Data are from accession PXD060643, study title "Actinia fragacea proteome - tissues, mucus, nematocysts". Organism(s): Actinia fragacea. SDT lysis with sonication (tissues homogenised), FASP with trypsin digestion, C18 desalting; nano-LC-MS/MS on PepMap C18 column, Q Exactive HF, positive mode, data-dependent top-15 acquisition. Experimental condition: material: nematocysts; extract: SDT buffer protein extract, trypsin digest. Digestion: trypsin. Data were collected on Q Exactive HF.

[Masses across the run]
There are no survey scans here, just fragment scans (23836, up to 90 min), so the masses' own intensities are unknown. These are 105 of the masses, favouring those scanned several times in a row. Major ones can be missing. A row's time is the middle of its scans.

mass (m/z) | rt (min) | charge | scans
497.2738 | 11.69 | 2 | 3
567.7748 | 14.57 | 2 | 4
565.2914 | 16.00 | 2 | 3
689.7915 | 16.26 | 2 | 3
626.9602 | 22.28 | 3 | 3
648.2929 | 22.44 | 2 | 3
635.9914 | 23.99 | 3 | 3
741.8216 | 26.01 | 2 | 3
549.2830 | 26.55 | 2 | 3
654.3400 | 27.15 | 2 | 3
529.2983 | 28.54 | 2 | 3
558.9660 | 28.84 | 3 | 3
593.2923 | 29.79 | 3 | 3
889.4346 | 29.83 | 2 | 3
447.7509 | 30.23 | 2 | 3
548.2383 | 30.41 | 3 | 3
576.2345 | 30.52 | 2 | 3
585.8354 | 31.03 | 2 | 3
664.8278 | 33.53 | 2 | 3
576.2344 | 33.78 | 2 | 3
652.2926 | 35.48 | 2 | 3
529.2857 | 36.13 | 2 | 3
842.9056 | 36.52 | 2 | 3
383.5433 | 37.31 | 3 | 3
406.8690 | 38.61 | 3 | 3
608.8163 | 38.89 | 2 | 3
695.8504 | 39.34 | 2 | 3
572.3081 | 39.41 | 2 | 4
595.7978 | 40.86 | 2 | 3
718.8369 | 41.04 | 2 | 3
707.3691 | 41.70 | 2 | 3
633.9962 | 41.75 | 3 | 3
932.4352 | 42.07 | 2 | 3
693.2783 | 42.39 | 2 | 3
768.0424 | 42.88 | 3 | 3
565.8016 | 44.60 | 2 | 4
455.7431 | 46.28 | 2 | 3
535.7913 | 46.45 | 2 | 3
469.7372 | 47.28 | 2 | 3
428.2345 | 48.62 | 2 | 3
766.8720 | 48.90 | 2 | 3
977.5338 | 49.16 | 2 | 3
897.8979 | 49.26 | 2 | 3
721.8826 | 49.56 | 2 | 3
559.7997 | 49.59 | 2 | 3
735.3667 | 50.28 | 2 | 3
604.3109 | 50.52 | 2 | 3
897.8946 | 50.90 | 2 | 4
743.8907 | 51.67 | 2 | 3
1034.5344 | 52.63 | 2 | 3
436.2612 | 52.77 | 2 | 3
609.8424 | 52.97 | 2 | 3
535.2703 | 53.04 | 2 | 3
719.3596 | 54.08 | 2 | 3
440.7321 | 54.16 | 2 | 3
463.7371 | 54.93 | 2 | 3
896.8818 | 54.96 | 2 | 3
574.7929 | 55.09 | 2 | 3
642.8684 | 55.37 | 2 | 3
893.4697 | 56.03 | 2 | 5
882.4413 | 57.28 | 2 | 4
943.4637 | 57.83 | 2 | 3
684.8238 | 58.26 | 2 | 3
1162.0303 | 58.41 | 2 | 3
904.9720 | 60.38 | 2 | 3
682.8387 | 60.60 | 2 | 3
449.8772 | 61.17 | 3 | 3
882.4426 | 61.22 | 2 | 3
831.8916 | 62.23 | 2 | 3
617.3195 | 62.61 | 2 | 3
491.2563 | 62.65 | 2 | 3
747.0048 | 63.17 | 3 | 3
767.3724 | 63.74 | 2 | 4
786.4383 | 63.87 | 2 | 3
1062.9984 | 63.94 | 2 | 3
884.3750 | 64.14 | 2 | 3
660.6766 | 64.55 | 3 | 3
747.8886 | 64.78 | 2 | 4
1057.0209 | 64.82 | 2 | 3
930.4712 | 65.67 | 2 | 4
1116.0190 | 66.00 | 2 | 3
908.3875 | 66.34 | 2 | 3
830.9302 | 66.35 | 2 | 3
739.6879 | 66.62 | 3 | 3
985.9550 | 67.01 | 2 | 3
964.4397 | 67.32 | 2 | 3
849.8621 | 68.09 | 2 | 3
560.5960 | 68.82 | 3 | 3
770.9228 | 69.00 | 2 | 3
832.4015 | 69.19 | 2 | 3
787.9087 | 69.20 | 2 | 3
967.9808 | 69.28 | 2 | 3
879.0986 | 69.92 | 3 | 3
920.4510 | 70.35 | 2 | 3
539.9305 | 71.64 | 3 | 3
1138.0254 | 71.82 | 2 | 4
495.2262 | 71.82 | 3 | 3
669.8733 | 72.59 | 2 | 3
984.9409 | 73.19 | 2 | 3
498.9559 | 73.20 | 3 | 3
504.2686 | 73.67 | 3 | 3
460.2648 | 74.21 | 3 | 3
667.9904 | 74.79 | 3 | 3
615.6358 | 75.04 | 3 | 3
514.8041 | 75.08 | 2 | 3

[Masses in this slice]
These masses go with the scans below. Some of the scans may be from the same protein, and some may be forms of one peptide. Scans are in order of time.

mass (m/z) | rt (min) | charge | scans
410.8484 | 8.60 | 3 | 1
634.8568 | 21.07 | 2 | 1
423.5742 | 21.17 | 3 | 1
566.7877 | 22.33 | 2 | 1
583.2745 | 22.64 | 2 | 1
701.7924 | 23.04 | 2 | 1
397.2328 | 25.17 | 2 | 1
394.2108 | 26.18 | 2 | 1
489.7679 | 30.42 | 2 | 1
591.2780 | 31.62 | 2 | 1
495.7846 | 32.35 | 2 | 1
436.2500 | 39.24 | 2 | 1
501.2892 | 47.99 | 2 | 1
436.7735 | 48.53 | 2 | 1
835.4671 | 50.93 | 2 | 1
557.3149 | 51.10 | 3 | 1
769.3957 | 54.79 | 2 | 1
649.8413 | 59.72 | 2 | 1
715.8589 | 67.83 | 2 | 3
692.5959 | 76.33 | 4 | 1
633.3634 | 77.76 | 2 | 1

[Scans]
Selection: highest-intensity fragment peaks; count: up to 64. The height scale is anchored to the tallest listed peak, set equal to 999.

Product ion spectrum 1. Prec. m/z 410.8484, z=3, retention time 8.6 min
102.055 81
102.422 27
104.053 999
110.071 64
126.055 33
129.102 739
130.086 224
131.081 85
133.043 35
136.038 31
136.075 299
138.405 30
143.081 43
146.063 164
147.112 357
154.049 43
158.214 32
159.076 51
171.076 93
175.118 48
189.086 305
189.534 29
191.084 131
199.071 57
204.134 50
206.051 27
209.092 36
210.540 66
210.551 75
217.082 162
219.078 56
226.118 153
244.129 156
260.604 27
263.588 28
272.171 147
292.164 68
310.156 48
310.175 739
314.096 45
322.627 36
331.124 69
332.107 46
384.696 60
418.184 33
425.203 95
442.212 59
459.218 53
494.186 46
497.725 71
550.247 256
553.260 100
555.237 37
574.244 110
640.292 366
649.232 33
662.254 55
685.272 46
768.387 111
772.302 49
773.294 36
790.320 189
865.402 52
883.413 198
Proposed peptides: {"MSEDKSQDYK": "99%"}
Protein: Catenin beta-like (LOC116295444, A0A6P8I2I0, Actinia tenebrosa)
What each peak is:
immonium M	104.053
y1-18	129.102
y2	310.175
y5	640.292
y1	147.112
internal SE-28	189.086
immonium Y	136.075
y9^2	550.247
y1-17	130.086
y7	883.413
internal SE	217.082
internal DK	244.129
a2	191.084
y6	768.387
y4	553.260
y3	425.203
immonium E	102.055
y8-18^2	497.725
b6-17^2	331.124
y2-18	292.164
y6^2	384.696
y7^2	442.212
internal SE-18	199.071
b2	219.078
internal DKSQ	459.218
y7-18	865.402
internal SED	332.107
internal SQDY	494.186
internal SED-18	314.096

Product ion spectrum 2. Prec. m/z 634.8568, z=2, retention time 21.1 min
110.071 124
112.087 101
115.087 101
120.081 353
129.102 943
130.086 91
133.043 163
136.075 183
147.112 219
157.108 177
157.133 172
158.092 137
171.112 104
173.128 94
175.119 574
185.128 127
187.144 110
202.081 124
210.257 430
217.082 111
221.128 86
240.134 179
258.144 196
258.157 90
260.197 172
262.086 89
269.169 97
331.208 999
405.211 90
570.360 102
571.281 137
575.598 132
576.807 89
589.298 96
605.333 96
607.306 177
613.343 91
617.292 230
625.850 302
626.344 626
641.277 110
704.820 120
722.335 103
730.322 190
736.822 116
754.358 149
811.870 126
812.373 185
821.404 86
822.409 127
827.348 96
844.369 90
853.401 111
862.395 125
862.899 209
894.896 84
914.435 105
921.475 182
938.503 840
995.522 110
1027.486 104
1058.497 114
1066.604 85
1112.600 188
Proposed peptides: {"RPGQTAVIDGVR": "90%"}
Protein: Catenin beta-like (LOC116295444, A0A6P8I2I0, Actinia tenebrosa)
What each peak is:
y3	331.208
b9	938.503
p-17^2	626.344
y1	175.119
p-18^2	625.850
y11	1112.600
b9-17	921.475
y1-18	157.108
y1-17	158.092
b10	995.522
immonium R-17	112.087

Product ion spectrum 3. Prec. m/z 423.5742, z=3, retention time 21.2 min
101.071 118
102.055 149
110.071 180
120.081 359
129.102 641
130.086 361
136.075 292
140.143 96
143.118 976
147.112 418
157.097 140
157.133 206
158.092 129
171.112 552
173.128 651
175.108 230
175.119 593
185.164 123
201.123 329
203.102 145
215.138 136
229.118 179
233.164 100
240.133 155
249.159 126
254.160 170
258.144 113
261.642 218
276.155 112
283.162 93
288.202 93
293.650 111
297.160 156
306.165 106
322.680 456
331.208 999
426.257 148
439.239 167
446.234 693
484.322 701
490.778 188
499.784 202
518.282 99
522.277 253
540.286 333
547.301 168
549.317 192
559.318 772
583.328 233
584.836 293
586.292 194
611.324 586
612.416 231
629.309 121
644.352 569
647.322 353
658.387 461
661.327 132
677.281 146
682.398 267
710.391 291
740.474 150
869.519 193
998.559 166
Proposed peptides: {"RPGQTAVIDGVR": "99%"}
Protein: Catenin beta-like (LOC116295444, A0A6P8I2I0, Actinia tenebrosa)
What each peak is:
y3	331.208
y5	559.318
y4	446.234
y1	175.119
b6	611.324
y6	658.387
b5	540.286
b7	710.391
a7	682.398
b5-18	522.277
a6	583.328
b5-18^2	261.642
b2	254.160
b4	439.239
b6-18^2	297.160
y1-17	158.092
immonium Q	101.071
b6^2	306.165

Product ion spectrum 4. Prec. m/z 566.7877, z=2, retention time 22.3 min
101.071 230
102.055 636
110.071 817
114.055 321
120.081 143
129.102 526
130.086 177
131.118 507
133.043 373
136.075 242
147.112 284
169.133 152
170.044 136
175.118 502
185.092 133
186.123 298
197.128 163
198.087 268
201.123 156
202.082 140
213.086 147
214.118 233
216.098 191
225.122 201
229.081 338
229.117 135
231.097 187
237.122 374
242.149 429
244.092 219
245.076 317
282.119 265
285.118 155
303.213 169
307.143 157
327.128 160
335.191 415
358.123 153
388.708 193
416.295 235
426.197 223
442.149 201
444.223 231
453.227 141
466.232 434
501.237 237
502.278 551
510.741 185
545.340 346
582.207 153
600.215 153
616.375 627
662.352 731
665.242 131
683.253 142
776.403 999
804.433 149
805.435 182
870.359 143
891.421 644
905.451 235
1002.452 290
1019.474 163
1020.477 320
Proposed peptides: {"LQDNETTRR": "98%"}
Protein: LOW QUALITY PROTEIN: centrosomal protein of 128 kDa-like (LOC116302586, A0A6P8ILW5, Actinia tenebrosa)
What each peak is:
y6	776.403
y5	662.352
y7	891.421
immonium E	102.055
y1	175.118
b2	242.149
y8-17	1002.452
y8-18^2	501.237
immonium Q	101.071
b2-17	225.122
y6^2	388.708
y8	1019.474

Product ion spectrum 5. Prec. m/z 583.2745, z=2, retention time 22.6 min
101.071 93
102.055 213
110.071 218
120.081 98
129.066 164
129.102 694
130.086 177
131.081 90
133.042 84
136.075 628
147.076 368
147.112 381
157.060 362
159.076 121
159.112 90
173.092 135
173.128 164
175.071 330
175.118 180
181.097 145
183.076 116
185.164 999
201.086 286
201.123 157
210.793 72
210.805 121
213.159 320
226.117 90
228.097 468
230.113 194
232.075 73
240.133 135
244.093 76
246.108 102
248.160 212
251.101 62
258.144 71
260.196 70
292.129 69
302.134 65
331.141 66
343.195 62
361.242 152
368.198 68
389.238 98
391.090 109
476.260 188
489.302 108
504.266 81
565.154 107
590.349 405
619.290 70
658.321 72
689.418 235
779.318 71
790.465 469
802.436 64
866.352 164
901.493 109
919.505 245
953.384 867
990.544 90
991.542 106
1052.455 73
Proposed peptides: {"LVSSC(+57.02)DDLEK": "99%"}
Protein: Lambda-crystallin-like isoform X1 (LOC116303602, A0A6P8IQ58, Actinia tenebrosa)
What each peak is:
a2	185.164
y8	953.384
y1-18	129.102
y1	147.112
b2	213.159
immonium E	102.055
y1-17	130.086
y7	866.352
internal C(+57.02)DD	391.090
y3	389.238
immonium C(cam)	133.042
y4	504.266
y9	1052.455
y2-18	258.144
y6	779.318
y5	619.290

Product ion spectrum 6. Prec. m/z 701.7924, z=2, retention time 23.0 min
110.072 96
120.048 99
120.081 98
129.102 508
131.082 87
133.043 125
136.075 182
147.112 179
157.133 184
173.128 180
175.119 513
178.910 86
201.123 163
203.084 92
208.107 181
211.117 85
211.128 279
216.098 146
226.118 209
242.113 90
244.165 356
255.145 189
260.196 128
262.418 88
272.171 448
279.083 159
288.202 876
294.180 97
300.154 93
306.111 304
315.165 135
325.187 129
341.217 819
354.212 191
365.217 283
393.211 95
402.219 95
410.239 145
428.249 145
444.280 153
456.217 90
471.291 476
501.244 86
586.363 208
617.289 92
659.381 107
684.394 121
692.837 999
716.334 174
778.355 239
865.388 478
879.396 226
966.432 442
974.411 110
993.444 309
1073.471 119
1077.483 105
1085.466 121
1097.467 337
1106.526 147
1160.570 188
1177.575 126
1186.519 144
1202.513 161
Proposed peptides: {"SAM(+15.99)MSYAC(+57.02)GSPPK": "99%"}
Protein: Hemicentin-2-like (LOC116292694, A0A6P8HTE5, Actinia tenebrosa)
What each peak is:
y3	341.217
y1-18	129.102
y9	966.432
y2	244.165
y10	1097.467
b3	306.111
y8	879.396
immonium Y	136.075
y1	147.112
y7	716.334
y4-18	410.239
y4	428.249
immonium C(cam)	133.043
b3-64	242.113
a2	131.082

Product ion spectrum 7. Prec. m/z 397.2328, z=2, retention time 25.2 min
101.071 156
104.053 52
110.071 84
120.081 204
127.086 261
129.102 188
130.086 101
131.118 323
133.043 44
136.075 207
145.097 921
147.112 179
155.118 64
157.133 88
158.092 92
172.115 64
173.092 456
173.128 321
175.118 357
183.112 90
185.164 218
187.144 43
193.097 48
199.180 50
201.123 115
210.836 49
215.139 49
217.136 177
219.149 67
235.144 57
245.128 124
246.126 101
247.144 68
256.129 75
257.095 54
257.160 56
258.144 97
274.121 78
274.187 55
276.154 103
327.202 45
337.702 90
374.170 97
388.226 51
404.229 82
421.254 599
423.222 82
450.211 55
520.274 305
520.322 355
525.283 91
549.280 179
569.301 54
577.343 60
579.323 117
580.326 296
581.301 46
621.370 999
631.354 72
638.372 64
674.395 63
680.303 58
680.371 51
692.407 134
Proposed peptides: {"TATVFVR": "99%"}
Protein: Hemicentin-2-like (LOC116292694, A0A6P8HTE5, Actinia tenebrosa)
What each peak is:
y5	621.370
a2	145.097
y3	421.254
b2	173.092
y1	175.118
y4	520.322
internal TV-28	173.128
b5	520.274
immonium F	120.081
y6	692.407
internal TV	201.123
y1-17	158.092
y6-18^2	337.702
internal TV-18	183.112
y3-17	404.229
b3-18	256.129
internal VF	247.144
internal VF-28	219.149
y6-18	674.395
y2-17	257.160
y2	274.187
p-18^2	388.226

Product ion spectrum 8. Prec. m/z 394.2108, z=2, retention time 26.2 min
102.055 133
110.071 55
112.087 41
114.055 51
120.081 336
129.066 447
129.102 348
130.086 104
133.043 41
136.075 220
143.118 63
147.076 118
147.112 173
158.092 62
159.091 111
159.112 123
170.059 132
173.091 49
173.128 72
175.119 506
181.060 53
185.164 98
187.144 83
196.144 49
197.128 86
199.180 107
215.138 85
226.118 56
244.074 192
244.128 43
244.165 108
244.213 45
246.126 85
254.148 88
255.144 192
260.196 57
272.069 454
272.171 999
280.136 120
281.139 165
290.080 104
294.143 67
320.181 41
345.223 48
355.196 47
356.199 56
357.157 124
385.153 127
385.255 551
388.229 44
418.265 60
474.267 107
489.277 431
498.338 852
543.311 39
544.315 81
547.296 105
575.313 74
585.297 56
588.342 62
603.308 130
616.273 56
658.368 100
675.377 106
Proposed peptides: no confident match

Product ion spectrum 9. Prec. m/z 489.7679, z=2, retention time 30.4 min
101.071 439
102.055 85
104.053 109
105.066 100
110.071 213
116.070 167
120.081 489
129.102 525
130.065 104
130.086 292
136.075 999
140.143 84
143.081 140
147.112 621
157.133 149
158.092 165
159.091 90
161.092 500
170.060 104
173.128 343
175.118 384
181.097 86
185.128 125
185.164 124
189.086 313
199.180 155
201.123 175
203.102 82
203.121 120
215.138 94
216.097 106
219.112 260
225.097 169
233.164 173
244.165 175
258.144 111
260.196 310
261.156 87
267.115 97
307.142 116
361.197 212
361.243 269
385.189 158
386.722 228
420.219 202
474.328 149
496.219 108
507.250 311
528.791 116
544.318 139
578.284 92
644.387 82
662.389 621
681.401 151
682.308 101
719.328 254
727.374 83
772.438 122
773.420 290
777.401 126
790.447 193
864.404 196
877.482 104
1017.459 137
Proposed peptides: {"TSQGMLTIK": "99%"}
Protein: Eukaryotic translation initiation factor 3 subunit H (LOC116293583, A0A6P8HWD1, Actinia tenebrosa)
What each peak is:
y1	147.112
y6	662.389
y1-18	129.102
a2	161.092
immonium Q	101.071
b2	189.086
y2	260.196
y1-17	130.086
y7-17	773.420
y3	361.243
y7-18^2	386.722
y7	790.447
y4	474.328
y7-18	772.438
immonium M	104.053
y8	877.482

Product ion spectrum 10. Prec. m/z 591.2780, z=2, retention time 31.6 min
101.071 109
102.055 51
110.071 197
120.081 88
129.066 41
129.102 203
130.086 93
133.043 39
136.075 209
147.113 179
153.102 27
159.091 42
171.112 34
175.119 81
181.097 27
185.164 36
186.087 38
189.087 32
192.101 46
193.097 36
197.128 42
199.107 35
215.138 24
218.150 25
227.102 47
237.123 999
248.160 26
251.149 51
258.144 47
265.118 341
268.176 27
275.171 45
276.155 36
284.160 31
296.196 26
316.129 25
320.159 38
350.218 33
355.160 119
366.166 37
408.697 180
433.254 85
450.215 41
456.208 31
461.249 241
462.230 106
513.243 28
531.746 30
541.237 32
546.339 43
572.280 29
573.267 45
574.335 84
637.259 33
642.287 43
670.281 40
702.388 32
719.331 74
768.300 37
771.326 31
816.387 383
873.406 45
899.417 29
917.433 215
Proposed peptides: {"TYTPEQWEK": "99%"}
Protein: Protein BOLA2-like (LOC116288837, A0A6P8HG30, Actinia tenebrosa)
What each peak is:
a2	237.123
y6	816.387
b2	265.118
y7	917.433
immonium Y	136.075
y1-18	129.102
y6^2	408.697
y1	147.113
internal PEQ	355.160
immonium Q	101.071
y3	462.230
y1-17	130.086
y5	719.331
immonium E	102.055
internal PE	227.102
y2-18	258.144
y4-17	573.267
immonium W	159.091
y7-18^2	450.215
internal PEQWE	670.281
b3	366.166
y2	276.155
internal TP	199.107
internal TP-28	171.112
internal PEQW	541.237
internal TPEQ	456.208
y8-18^2	531.746
y4-18	572.280
y7-18	899.417
internal TP-18	181.097
internal WE	316.129

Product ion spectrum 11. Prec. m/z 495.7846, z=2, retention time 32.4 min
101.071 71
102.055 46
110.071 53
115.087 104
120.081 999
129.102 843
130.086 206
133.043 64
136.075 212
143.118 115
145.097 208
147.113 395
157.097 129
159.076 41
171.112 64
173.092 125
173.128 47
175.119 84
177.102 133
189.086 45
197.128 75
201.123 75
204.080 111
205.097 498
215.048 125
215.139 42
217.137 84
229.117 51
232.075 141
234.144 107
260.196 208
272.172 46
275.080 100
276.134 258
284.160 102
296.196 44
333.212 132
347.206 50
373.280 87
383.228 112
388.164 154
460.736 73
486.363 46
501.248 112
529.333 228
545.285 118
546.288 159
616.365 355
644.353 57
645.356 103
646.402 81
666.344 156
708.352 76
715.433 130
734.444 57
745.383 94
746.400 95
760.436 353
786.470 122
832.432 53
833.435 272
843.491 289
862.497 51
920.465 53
Proposed peptides: {"FGAVSPVVSK": "99%"}
Protein: SAP domain-containing ribonucleoprotein-like (LOC116306151, A0A6P8IY28, Actinia tenebrosa)
What each peak is:
immonium F	120.081
y1-18	129.102
b2	205.097
y1	147.113
y6	616.365
y9	843.491
b3	276.134
y5	529.333
y1-17	130.086
a2	177.102
y3	333.212
y7	715.433
y8	786.470
internal VSPV	383.228
y2	234.144
internal VSP	284.160
internal PVV	296.196
Probable second peptide in the scan: AC(+57.02)NC(+57.02)LLLK, charge 2, m/z 496.26; its peaks: b2 232.075, y2 260.196, y3 373.280, y4 486.363, y6 760.436, y7 920.465

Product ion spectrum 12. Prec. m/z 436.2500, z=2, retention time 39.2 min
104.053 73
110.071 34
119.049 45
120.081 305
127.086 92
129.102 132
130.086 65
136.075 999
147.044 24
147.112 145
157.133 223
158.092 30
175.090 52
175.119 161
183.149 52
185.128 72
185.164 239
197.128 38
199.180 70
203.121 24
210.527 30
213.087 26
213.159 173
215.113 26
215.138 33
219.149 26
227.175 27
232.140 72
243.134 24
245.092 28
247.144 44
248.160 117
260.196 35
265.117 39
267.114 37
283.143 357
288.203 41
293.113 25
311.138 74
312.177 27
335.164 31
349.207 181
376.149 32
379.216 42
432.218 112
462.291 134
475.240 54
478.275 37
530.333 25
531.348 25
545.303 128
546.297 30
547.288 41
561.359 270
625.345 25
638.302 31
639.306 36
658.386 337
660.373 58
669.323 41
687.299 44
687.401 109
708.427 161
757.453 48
Proposed peptides: {"YFVLTTK": "99%"}
Protein: alpha-L-fucosidase (LOC116295976, A0A6P8I4V7, Actinia tenebrosa)
What each peak is:
immonium Y	136.075
a2	283.143
immonium F	120.081
y5	561.359
y3	349.207
y6	708.427
y1	147.112
y4	462.291
y1-18	129.102
y2	248.160
b2	311.138
y1-17	130.086
internal FV	247.144
internal LT-18	197.128
internal LT	215.138
internal FV-28	219.149
Probable second peptide in the scan: IVLLAEGR, charge 2, m/z 435.77; its peaks: y1 175.119, b2 213.159, y2 232.140, y4 432.218, y5 545.303, y6 658.386, y7 757.453

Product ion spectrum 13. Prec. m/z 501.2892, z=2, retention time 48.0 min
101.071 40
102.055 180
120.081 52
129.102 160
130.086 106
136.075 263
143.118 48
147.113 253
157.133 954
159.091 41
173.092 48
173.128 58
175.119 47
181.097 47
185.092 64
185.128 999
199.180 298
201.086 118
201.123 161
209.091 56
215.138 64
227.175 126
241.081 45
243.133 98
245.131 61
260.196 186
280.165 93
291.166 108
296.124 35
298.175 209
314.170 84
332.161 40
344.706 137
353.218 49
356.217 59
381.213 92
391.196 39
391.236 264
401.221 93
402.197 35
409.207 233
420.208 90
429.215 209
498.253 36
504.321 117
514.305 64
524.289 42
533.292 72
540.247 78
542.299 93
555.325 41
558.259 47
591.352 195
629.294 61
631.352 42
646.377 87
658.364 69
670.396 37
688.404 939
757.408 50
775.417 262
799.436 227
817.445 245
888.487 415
Proposed peptides: {"LAEPSLMLK": "99%"}
Protein: Catenin beta-like (LOC116295444, A0A6P8I2I0, Actinia tenebrosa)
What each peak is:
b2	185.128
a2	157.133
y6	688.404
y8	888.487
y3	391.236
y1	147.113
y7	817.445
y7-18	799.436
internal PSL	298.175
internal PSLM	429.215
y5	591.352
y2	260.196
immonium E	102.055
internal SL	201.123
y1-18	129.102
y6^2	344.706
internal AE	201.086
y4	504.321
y1-17	130.086
internal PSL-18	280.165
internal PSLML	542.299
b3	314.170
internal PS	185.092
internal LM	245.131
internal SL-28	173.128
internal AE-28	173.092
internal SLM	332.161
y6-18	670.396
b5	498.253

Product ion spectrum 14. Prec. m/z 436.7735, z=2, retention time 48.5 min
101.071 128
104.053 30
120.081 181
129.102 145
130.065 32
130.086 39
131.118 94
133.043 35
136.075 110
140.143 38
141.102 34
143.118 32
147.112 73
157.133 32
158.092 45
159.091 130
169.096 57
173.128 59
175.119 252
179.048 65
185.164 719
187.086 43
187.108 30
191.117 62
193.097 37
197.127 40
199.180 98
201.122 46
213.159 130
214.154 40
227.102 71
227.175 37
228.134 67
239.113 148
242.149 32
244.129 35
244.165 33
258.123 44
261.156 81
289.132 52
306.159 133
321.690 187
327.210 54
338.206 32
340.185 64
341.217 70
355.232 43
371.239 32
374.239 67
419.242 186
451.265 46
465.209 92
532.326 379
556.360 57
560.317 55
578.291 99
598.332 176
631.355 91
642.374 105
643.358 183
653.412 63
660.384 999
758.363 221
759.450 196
Proposed peptides: {"LVQLLMR": "99%"}
Protein: Catenin beta-like (LOC116295444, A0A6P8I2I0, Actinia tenebrosa)
What each peak is:
y5	660.384
a2	185.164
y4	532.326
y1	175.119
y6	759.450
y3	419.242
y5-17	643.358
y2	306.159
b2	213.159
immonium Q	101.071
internal LL-28	199.180
b3	341.217
internal VQ	228.134
y2-17	289.132
y1-17	158.092
internal QLL	355.232
internal QL-28	214.154
internal LL	227.175
internal QL	242.149
immonium M	104.053

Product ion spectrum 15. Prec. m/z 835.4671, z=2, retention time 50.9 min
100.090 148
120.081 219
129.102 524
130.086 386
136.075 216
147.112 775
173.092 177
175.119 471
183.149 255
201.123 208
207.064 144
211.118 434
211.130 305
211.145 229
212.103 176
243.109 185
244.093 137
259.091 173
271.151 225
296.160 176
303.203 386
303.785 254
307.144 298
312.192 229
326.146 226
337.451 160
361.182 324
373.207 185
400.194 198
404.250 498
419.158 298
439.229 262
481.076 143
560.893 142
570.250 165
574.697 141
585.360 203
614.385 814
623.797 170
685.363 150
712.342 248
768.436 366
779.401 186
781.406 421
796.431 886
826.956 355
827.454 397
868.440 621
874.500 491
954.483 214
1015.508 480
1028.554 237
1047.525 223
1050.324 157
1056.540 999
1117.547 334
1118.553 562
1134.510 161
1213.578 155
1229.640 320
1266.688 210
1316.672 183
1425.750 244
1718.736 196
Proposed peptides: {"NREPISVPYPLTGVK": "99%"}
Protein: Hemicentin-2-like (LOC116292694, A0A6P8HTE5, Actinia tenebrosa)
What each peak is:
b9	1056.540
b7	796.431
y6	614.385
y1	147.112
y1-18	129.102
y4	404.250
y8	874.500
p-17^2 isotope	827.454
y3	303.203
y1-17	130.086
a7	768.436
p-17^2	826.956
a9	1028.554
internal PLT	312.192
b2	271.151
immonium Y	136.075
b11	1266.688
b3	400.194
b7-17	779.401

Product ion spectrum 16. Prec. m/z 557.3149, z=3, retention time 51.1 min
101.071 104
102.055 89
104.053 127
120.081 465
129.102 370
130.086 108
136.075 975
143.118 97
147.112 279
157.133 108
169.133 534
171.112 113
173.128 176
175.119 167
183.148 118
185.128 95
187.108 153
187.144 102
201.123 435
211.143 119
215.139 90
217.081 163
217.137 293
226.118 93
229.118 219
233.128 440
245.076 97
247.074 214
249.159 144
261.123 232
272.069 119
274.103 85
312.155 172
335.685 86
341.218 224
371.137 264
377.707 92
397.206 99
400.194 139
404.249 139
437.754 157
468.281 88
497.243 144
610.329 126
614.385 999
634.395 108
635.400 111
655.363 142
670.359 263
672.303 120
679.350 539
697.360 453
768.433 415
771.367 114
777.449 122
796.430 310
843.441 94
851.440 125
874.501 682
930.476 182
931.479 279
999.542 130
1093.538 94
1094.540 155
The same neutral mass as scan 15, at another charge and at about the same time. The peaks in common include that scan's b3, b7, y1, y4, y6 and y8.
Proposed peptides: {"NREPISVPYPLTGVK": "99%"}
Protein: Hemicentin-2-like (LOC116292694, A0A6P8HTE5, Actinia tenebrosa)
What each peak is:
y6	614.385
immonium Y	136.075
y8	874.501
b6-18	679.350
b6	697.360
a7	768.433
y1-18	129.102
b7	796.430
y1	147.112
y8^2	437.754
b4	497.243
y4	404.249
b3	400.194
b5	610.329
y7	777.449
y1-17	130.086
immonium E	102.055
internal PLTGV	468.281
Probable second peptide in the scan: LMDTLYSTSPHFVR, charge 3, m/z 556.28; its peaks: y1 175.119, y5 655.363, y7 843.441, y8 930.476, y9 1093.538

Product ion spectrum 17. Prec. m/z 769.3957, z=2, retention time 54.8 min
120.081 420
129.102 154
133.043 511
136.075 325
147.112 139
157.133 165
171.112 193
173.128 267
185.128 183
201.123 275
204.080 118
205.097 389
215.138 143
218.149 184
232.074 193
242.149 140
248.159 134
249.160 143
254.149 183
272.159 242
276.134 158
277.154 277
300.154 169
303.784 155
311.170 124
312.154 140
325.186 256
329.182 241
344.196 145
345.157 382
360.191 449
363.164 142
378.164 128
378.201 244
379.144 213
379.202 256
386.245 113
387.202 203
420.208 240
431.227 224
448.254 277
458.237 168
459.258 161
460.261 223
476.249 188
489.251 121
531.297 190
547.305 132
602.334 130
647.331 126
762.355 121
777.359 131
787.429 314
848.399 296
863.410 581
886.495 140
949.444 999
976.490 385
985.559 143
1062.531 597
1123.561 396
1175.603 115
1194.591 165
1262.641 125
Proposed peptides: {"FGASLITADDSIEAK": "90%"}
Protein: SAP domain-containing ribonucleoprotein-like (LOC116306151, A0A6P8IY28, Actinia tenebrosa)
What each peak is:
y9	949.444
y10	1062.531
immonium F	120.081
b2	205.097
b4-18	345.157
y8	848.399
a5	448.254
y2-17	201.123
internal ASL	272.159
y3-18	329.182
b5	476.249
y2	218.149
internal ASL-18	254.149
b5-18	458.237
b3	276.134
y1-18	129.102
b4	363.164
y1	147.112
y5	547.305
y7	777.359
y12	1262.641
y11	1175.603
Probable second peptide in the scan: VAAPDVVVPTVDTVR, charge 2, m/z 769.43; its peaks: b2 171.112, b3 242.149, y7 787.429, y8 886.495, y9 985.559

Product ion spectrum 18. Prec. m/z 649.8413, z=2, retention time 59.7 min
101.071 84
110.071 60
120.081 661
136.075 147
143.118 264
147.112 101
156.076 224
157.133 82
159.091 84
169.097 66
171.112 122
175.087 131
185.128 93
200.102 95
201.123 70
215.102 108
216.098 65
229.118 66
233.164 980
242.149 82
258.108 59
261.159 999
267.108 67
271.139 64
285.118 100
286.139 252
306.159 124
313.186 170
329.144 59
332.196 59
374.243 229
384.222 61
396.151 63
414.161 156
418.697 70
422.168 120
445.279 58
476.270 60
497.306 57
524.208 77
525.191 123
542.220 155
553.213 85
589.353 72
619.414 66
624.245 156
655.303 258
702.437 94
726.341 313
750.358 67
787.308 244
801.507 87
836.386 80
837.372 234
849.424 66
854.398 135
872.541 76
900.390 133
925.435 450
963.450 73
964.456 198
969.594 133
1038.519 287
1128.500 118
Proposed peptides: {"LFLAQALQEEH": "99%"}
Protein: Eukaryotic translation initiation factor 3 subunit H (LOC116293583, A0A6P8HWD1, Actinia tenebrosa)
What each peak is:
b2	261.159
a2	233.164
immonium F	120.081
y8	925.435
y6	726.341
y9	1038.519
y5	655.303
y7-17	837.372
b3	374.243
y1	156.076
internal LAQ	313.186
y3	414.161
y4	542.220
y7	854.398
y4-17	525.191
y2	285.118
internal AQ	200.102
internal LA	185.128
immonium Q	101.071
internal LA-28	157.133
internal LQ	242.149
y7-18	836.386
y4-18	524.208
y7-18^2	418.697
y2-18	267.108
internal AQA	271.139
y3-18	396.151
internal LAQA	384.222
immonium H	110.071
internal QE	258.108
internal FLA	332.196
b4	445.279

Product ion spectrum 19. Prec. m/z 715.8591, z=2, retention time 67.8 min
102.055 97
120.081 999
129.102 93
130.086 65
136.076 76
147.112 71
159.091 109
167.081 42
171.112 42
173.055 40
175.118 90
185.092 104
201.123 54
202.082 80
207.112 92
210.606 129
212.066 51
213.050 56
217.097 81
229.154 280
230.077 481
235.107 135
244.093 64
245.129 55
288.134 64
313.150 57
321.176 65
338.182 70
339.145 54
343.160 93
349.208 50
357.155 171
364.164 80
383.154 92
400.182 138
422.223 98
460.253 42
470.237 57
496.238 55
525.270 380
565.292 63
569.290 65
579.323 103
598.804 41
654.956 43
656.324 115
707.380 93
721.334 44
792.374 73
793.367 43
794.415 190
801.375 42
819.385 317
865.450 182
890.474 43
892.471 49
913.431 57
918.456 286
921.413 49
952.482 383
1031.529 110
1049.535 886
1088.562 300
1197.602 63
Proposed peptides: {"DNLGLVYSFTSSK": "99%"}
Protein: Hemicentin-2-like (LOC116292694, A0A6P8HTE5, Actinia tenebrosa)
What each peak is:
immonium F	120.081
b2	230.077
y7	819.385
y10	1088.562
y8	918.456
b4	400.182
internal SF	235.107
y6	656.324
y9	1031.529
y4	422.223
y1-18	129.102
b3	343.160
internal SF-28	207.112
b4-17	383.154
internal SF-18	217.097
a2	202.082
immonium Y	136.076
y1	147.112
y3	321.176
y1-17	130.086
y5	569.290
b2-17	213.050
b5-17	496.238
b2-18	212.066
y7-18	801.375
internal LG	171.112

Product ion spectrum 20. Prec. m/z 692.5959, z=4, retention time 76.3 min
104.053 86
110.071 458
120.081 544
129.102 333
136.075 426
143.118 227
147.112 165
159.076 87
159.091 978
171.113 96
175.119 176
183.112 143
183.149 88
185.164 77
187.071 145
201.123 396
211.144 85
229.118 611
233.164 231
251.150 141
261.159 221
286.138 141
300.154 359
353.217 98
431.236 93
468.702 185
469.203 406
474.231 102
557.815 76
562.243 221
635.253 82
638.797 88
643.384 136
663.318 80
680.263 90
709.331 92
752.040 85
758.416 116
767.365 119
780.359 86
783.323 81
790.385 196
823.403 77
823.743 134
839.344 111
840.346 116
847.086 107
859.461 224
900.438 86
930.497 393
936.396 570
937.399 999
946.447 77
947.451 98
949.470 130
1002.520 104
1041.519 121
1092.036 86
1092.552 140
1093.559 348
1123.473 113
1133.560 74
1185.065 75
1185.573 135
Proposed peptides: not identified

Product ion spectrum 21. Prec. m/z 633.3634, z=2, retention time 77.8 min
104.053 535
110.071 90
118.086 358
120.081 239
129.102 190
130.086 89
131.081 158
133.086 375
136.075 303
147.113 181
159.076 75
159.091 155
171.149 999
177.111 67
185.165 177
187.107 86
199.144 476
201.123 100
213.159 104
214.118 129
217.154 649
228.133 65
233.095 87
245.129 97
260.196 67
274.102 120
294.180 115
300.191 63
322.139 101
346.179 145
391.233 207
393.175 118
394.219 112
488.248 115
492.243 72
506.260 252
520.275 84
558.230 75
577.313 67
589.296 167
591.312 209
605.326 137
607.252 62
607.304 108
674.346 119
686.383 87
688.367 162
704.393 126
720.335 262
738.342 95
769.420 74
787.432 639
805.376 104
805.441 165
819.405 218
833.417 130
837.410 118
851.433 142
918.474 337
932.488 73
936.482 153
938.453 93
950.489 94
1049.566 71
Proposed peptides: {"VVTGYALTMLVV": "99%"}
Protein: Hemicentin-2-like (LOC116292694, A0A6P8HTE5, Actinia tenebrosa)
What each peak is:
a2	171.149
y2	217.154
b8-18	787.432
immonium M	104.053
b2	199.144
y1	118.086
b9-18	918.474
immonium Y	136.075
b6	591.312
internal LV-28	185.165
b8	805.441
internal TG-28	131.081
b9	936.482
internal LTM	346.179
b7	704.393
internal TGYA	393.175
internal LV	213.159
internal TGY	322.139
internal VT	201.123
internal ML	245.129
internal TM	233.095
b7-18	686.383
b5	520.275
internal TG	159.076
b10	1049.566
b3	300.191

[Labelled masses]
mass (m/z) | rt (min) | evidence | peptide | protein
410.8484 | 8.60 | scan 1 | MSEDKSQDYK | Catenin beta-like (A0A6P8I2I0)
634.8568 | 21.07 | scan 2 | RPGQTAVIDGVR | Catenin beta-like (A0A6P8I2I0)
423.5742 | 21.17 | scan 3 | RPGQTAVIDGVR | Catenin beta-like (A0A6P8I2I0)
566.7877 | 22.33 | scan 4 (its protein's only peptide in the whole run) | LQDNETTRR | LOW QUALITY PROTEIN: centrosomal protein of 128 kDa-like (A0A6P8ILW5) (rests on one peptide)
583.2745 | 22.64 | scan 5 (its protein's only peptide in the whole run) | LVSSC(+57.02)DDLEK | Lambda-crystallin-like isoform X1 (A0A6P8IQ58) (rests on one peptide)
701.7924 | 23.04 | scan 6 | SAM(+15.99)MSYAC(+57.02)GSPPK | Hemicentin-2-like (A0A6P8HTE5)
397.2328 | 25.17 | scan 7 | TATVFVR | Hemicentin-2-like (A0A6P8HTE5)
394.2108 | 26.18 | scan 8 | unassigned | -
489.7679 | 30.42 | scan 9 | TSQGMLTIK | Eukaryotic translation initiation factor 3 subunit H (A0A6P8HWD1)
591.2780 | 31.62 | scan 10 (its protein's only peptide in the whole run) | TYTPEQWEK | Protein BOLA2-like (A0A6P8HG30) (rests on one peptide)
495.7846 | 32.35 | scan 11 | FGAVSPVVSK | SAP domain-containing ribonucleoprotein-like (A0A6P8IY28)
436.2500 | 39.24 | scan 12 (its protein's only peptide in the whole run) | YFVLTTK | alpha-L-fucosidase (A0A6P8I4V7) (rests on one peptide)
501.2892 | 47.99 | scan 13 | LAEPSLMLK | Catenin beta-like (A0A6P8I2I0)
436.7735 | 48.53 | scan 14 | LVQLLMR | Catenin beta-like (A0A6P8I2I0)
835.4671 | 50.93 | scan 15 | NREPISVPYPLTGVK | Hemicentin-2-like (A0A6P8HTE5)
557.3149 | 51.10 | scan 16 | NREPISVPYPLTGVK | Hemicentin-2-like (A0A6P8HTE5)
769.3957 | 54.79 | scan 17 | FGASLITADDSIEAK | SAP domain-containing ribonucleoprotein-like (A0A6P8IY28)
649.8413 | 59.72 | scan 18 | LFLAQALQEEH | Eukaryotic translation initiation factor 3 subunit H (A0A6P8HWD1)
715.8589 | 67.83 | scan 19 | DNLGLVYSFTSSK | Hemicentin-2-like (A0A6P8HTE5)
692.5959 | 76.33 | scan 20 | unassigned | -
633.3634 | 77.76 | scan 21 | VVTGYALTMLVV | Hemicentin-2-like (A0A6P8HTE5)

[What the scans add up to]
- Scans 1, 2, 3, 13 and 14: 4 peptides of Catenin beta-like (LOC116295444, A0A6P8I2I0, Actinia tenebrosa). These scans cover residues 115-123, 526-532, 540-551 and 648-657 of its 746 residues.
- Scans 6, 7, 15, 16, 19 and 21: 5 peptides of Hemicentin-2-like (LOC116292694, A0A6P8HTE5, Actinia tenebrosa). These scans cover residues 36-48, 459-473, 598-610, 634-640 and 648-659 of its 659 residues.
- Scans 9 and 18: 2 peptides of Eukaryotic translation initiation factor 3 subunit H (LOC116293583, A0A6P8HWD1, Actinia tenebrosa). These scans cover residues 138-146 and 322-332 of its 332 residues.
- Scans 11 and 17: 2 peptides of SAP domain-containing ribonucleoprotein-like (LOC116306151, A0A6P8IY28, Actinia tenebrosa). These scans cover residues 189-198 and 212-226 of its 236 residues.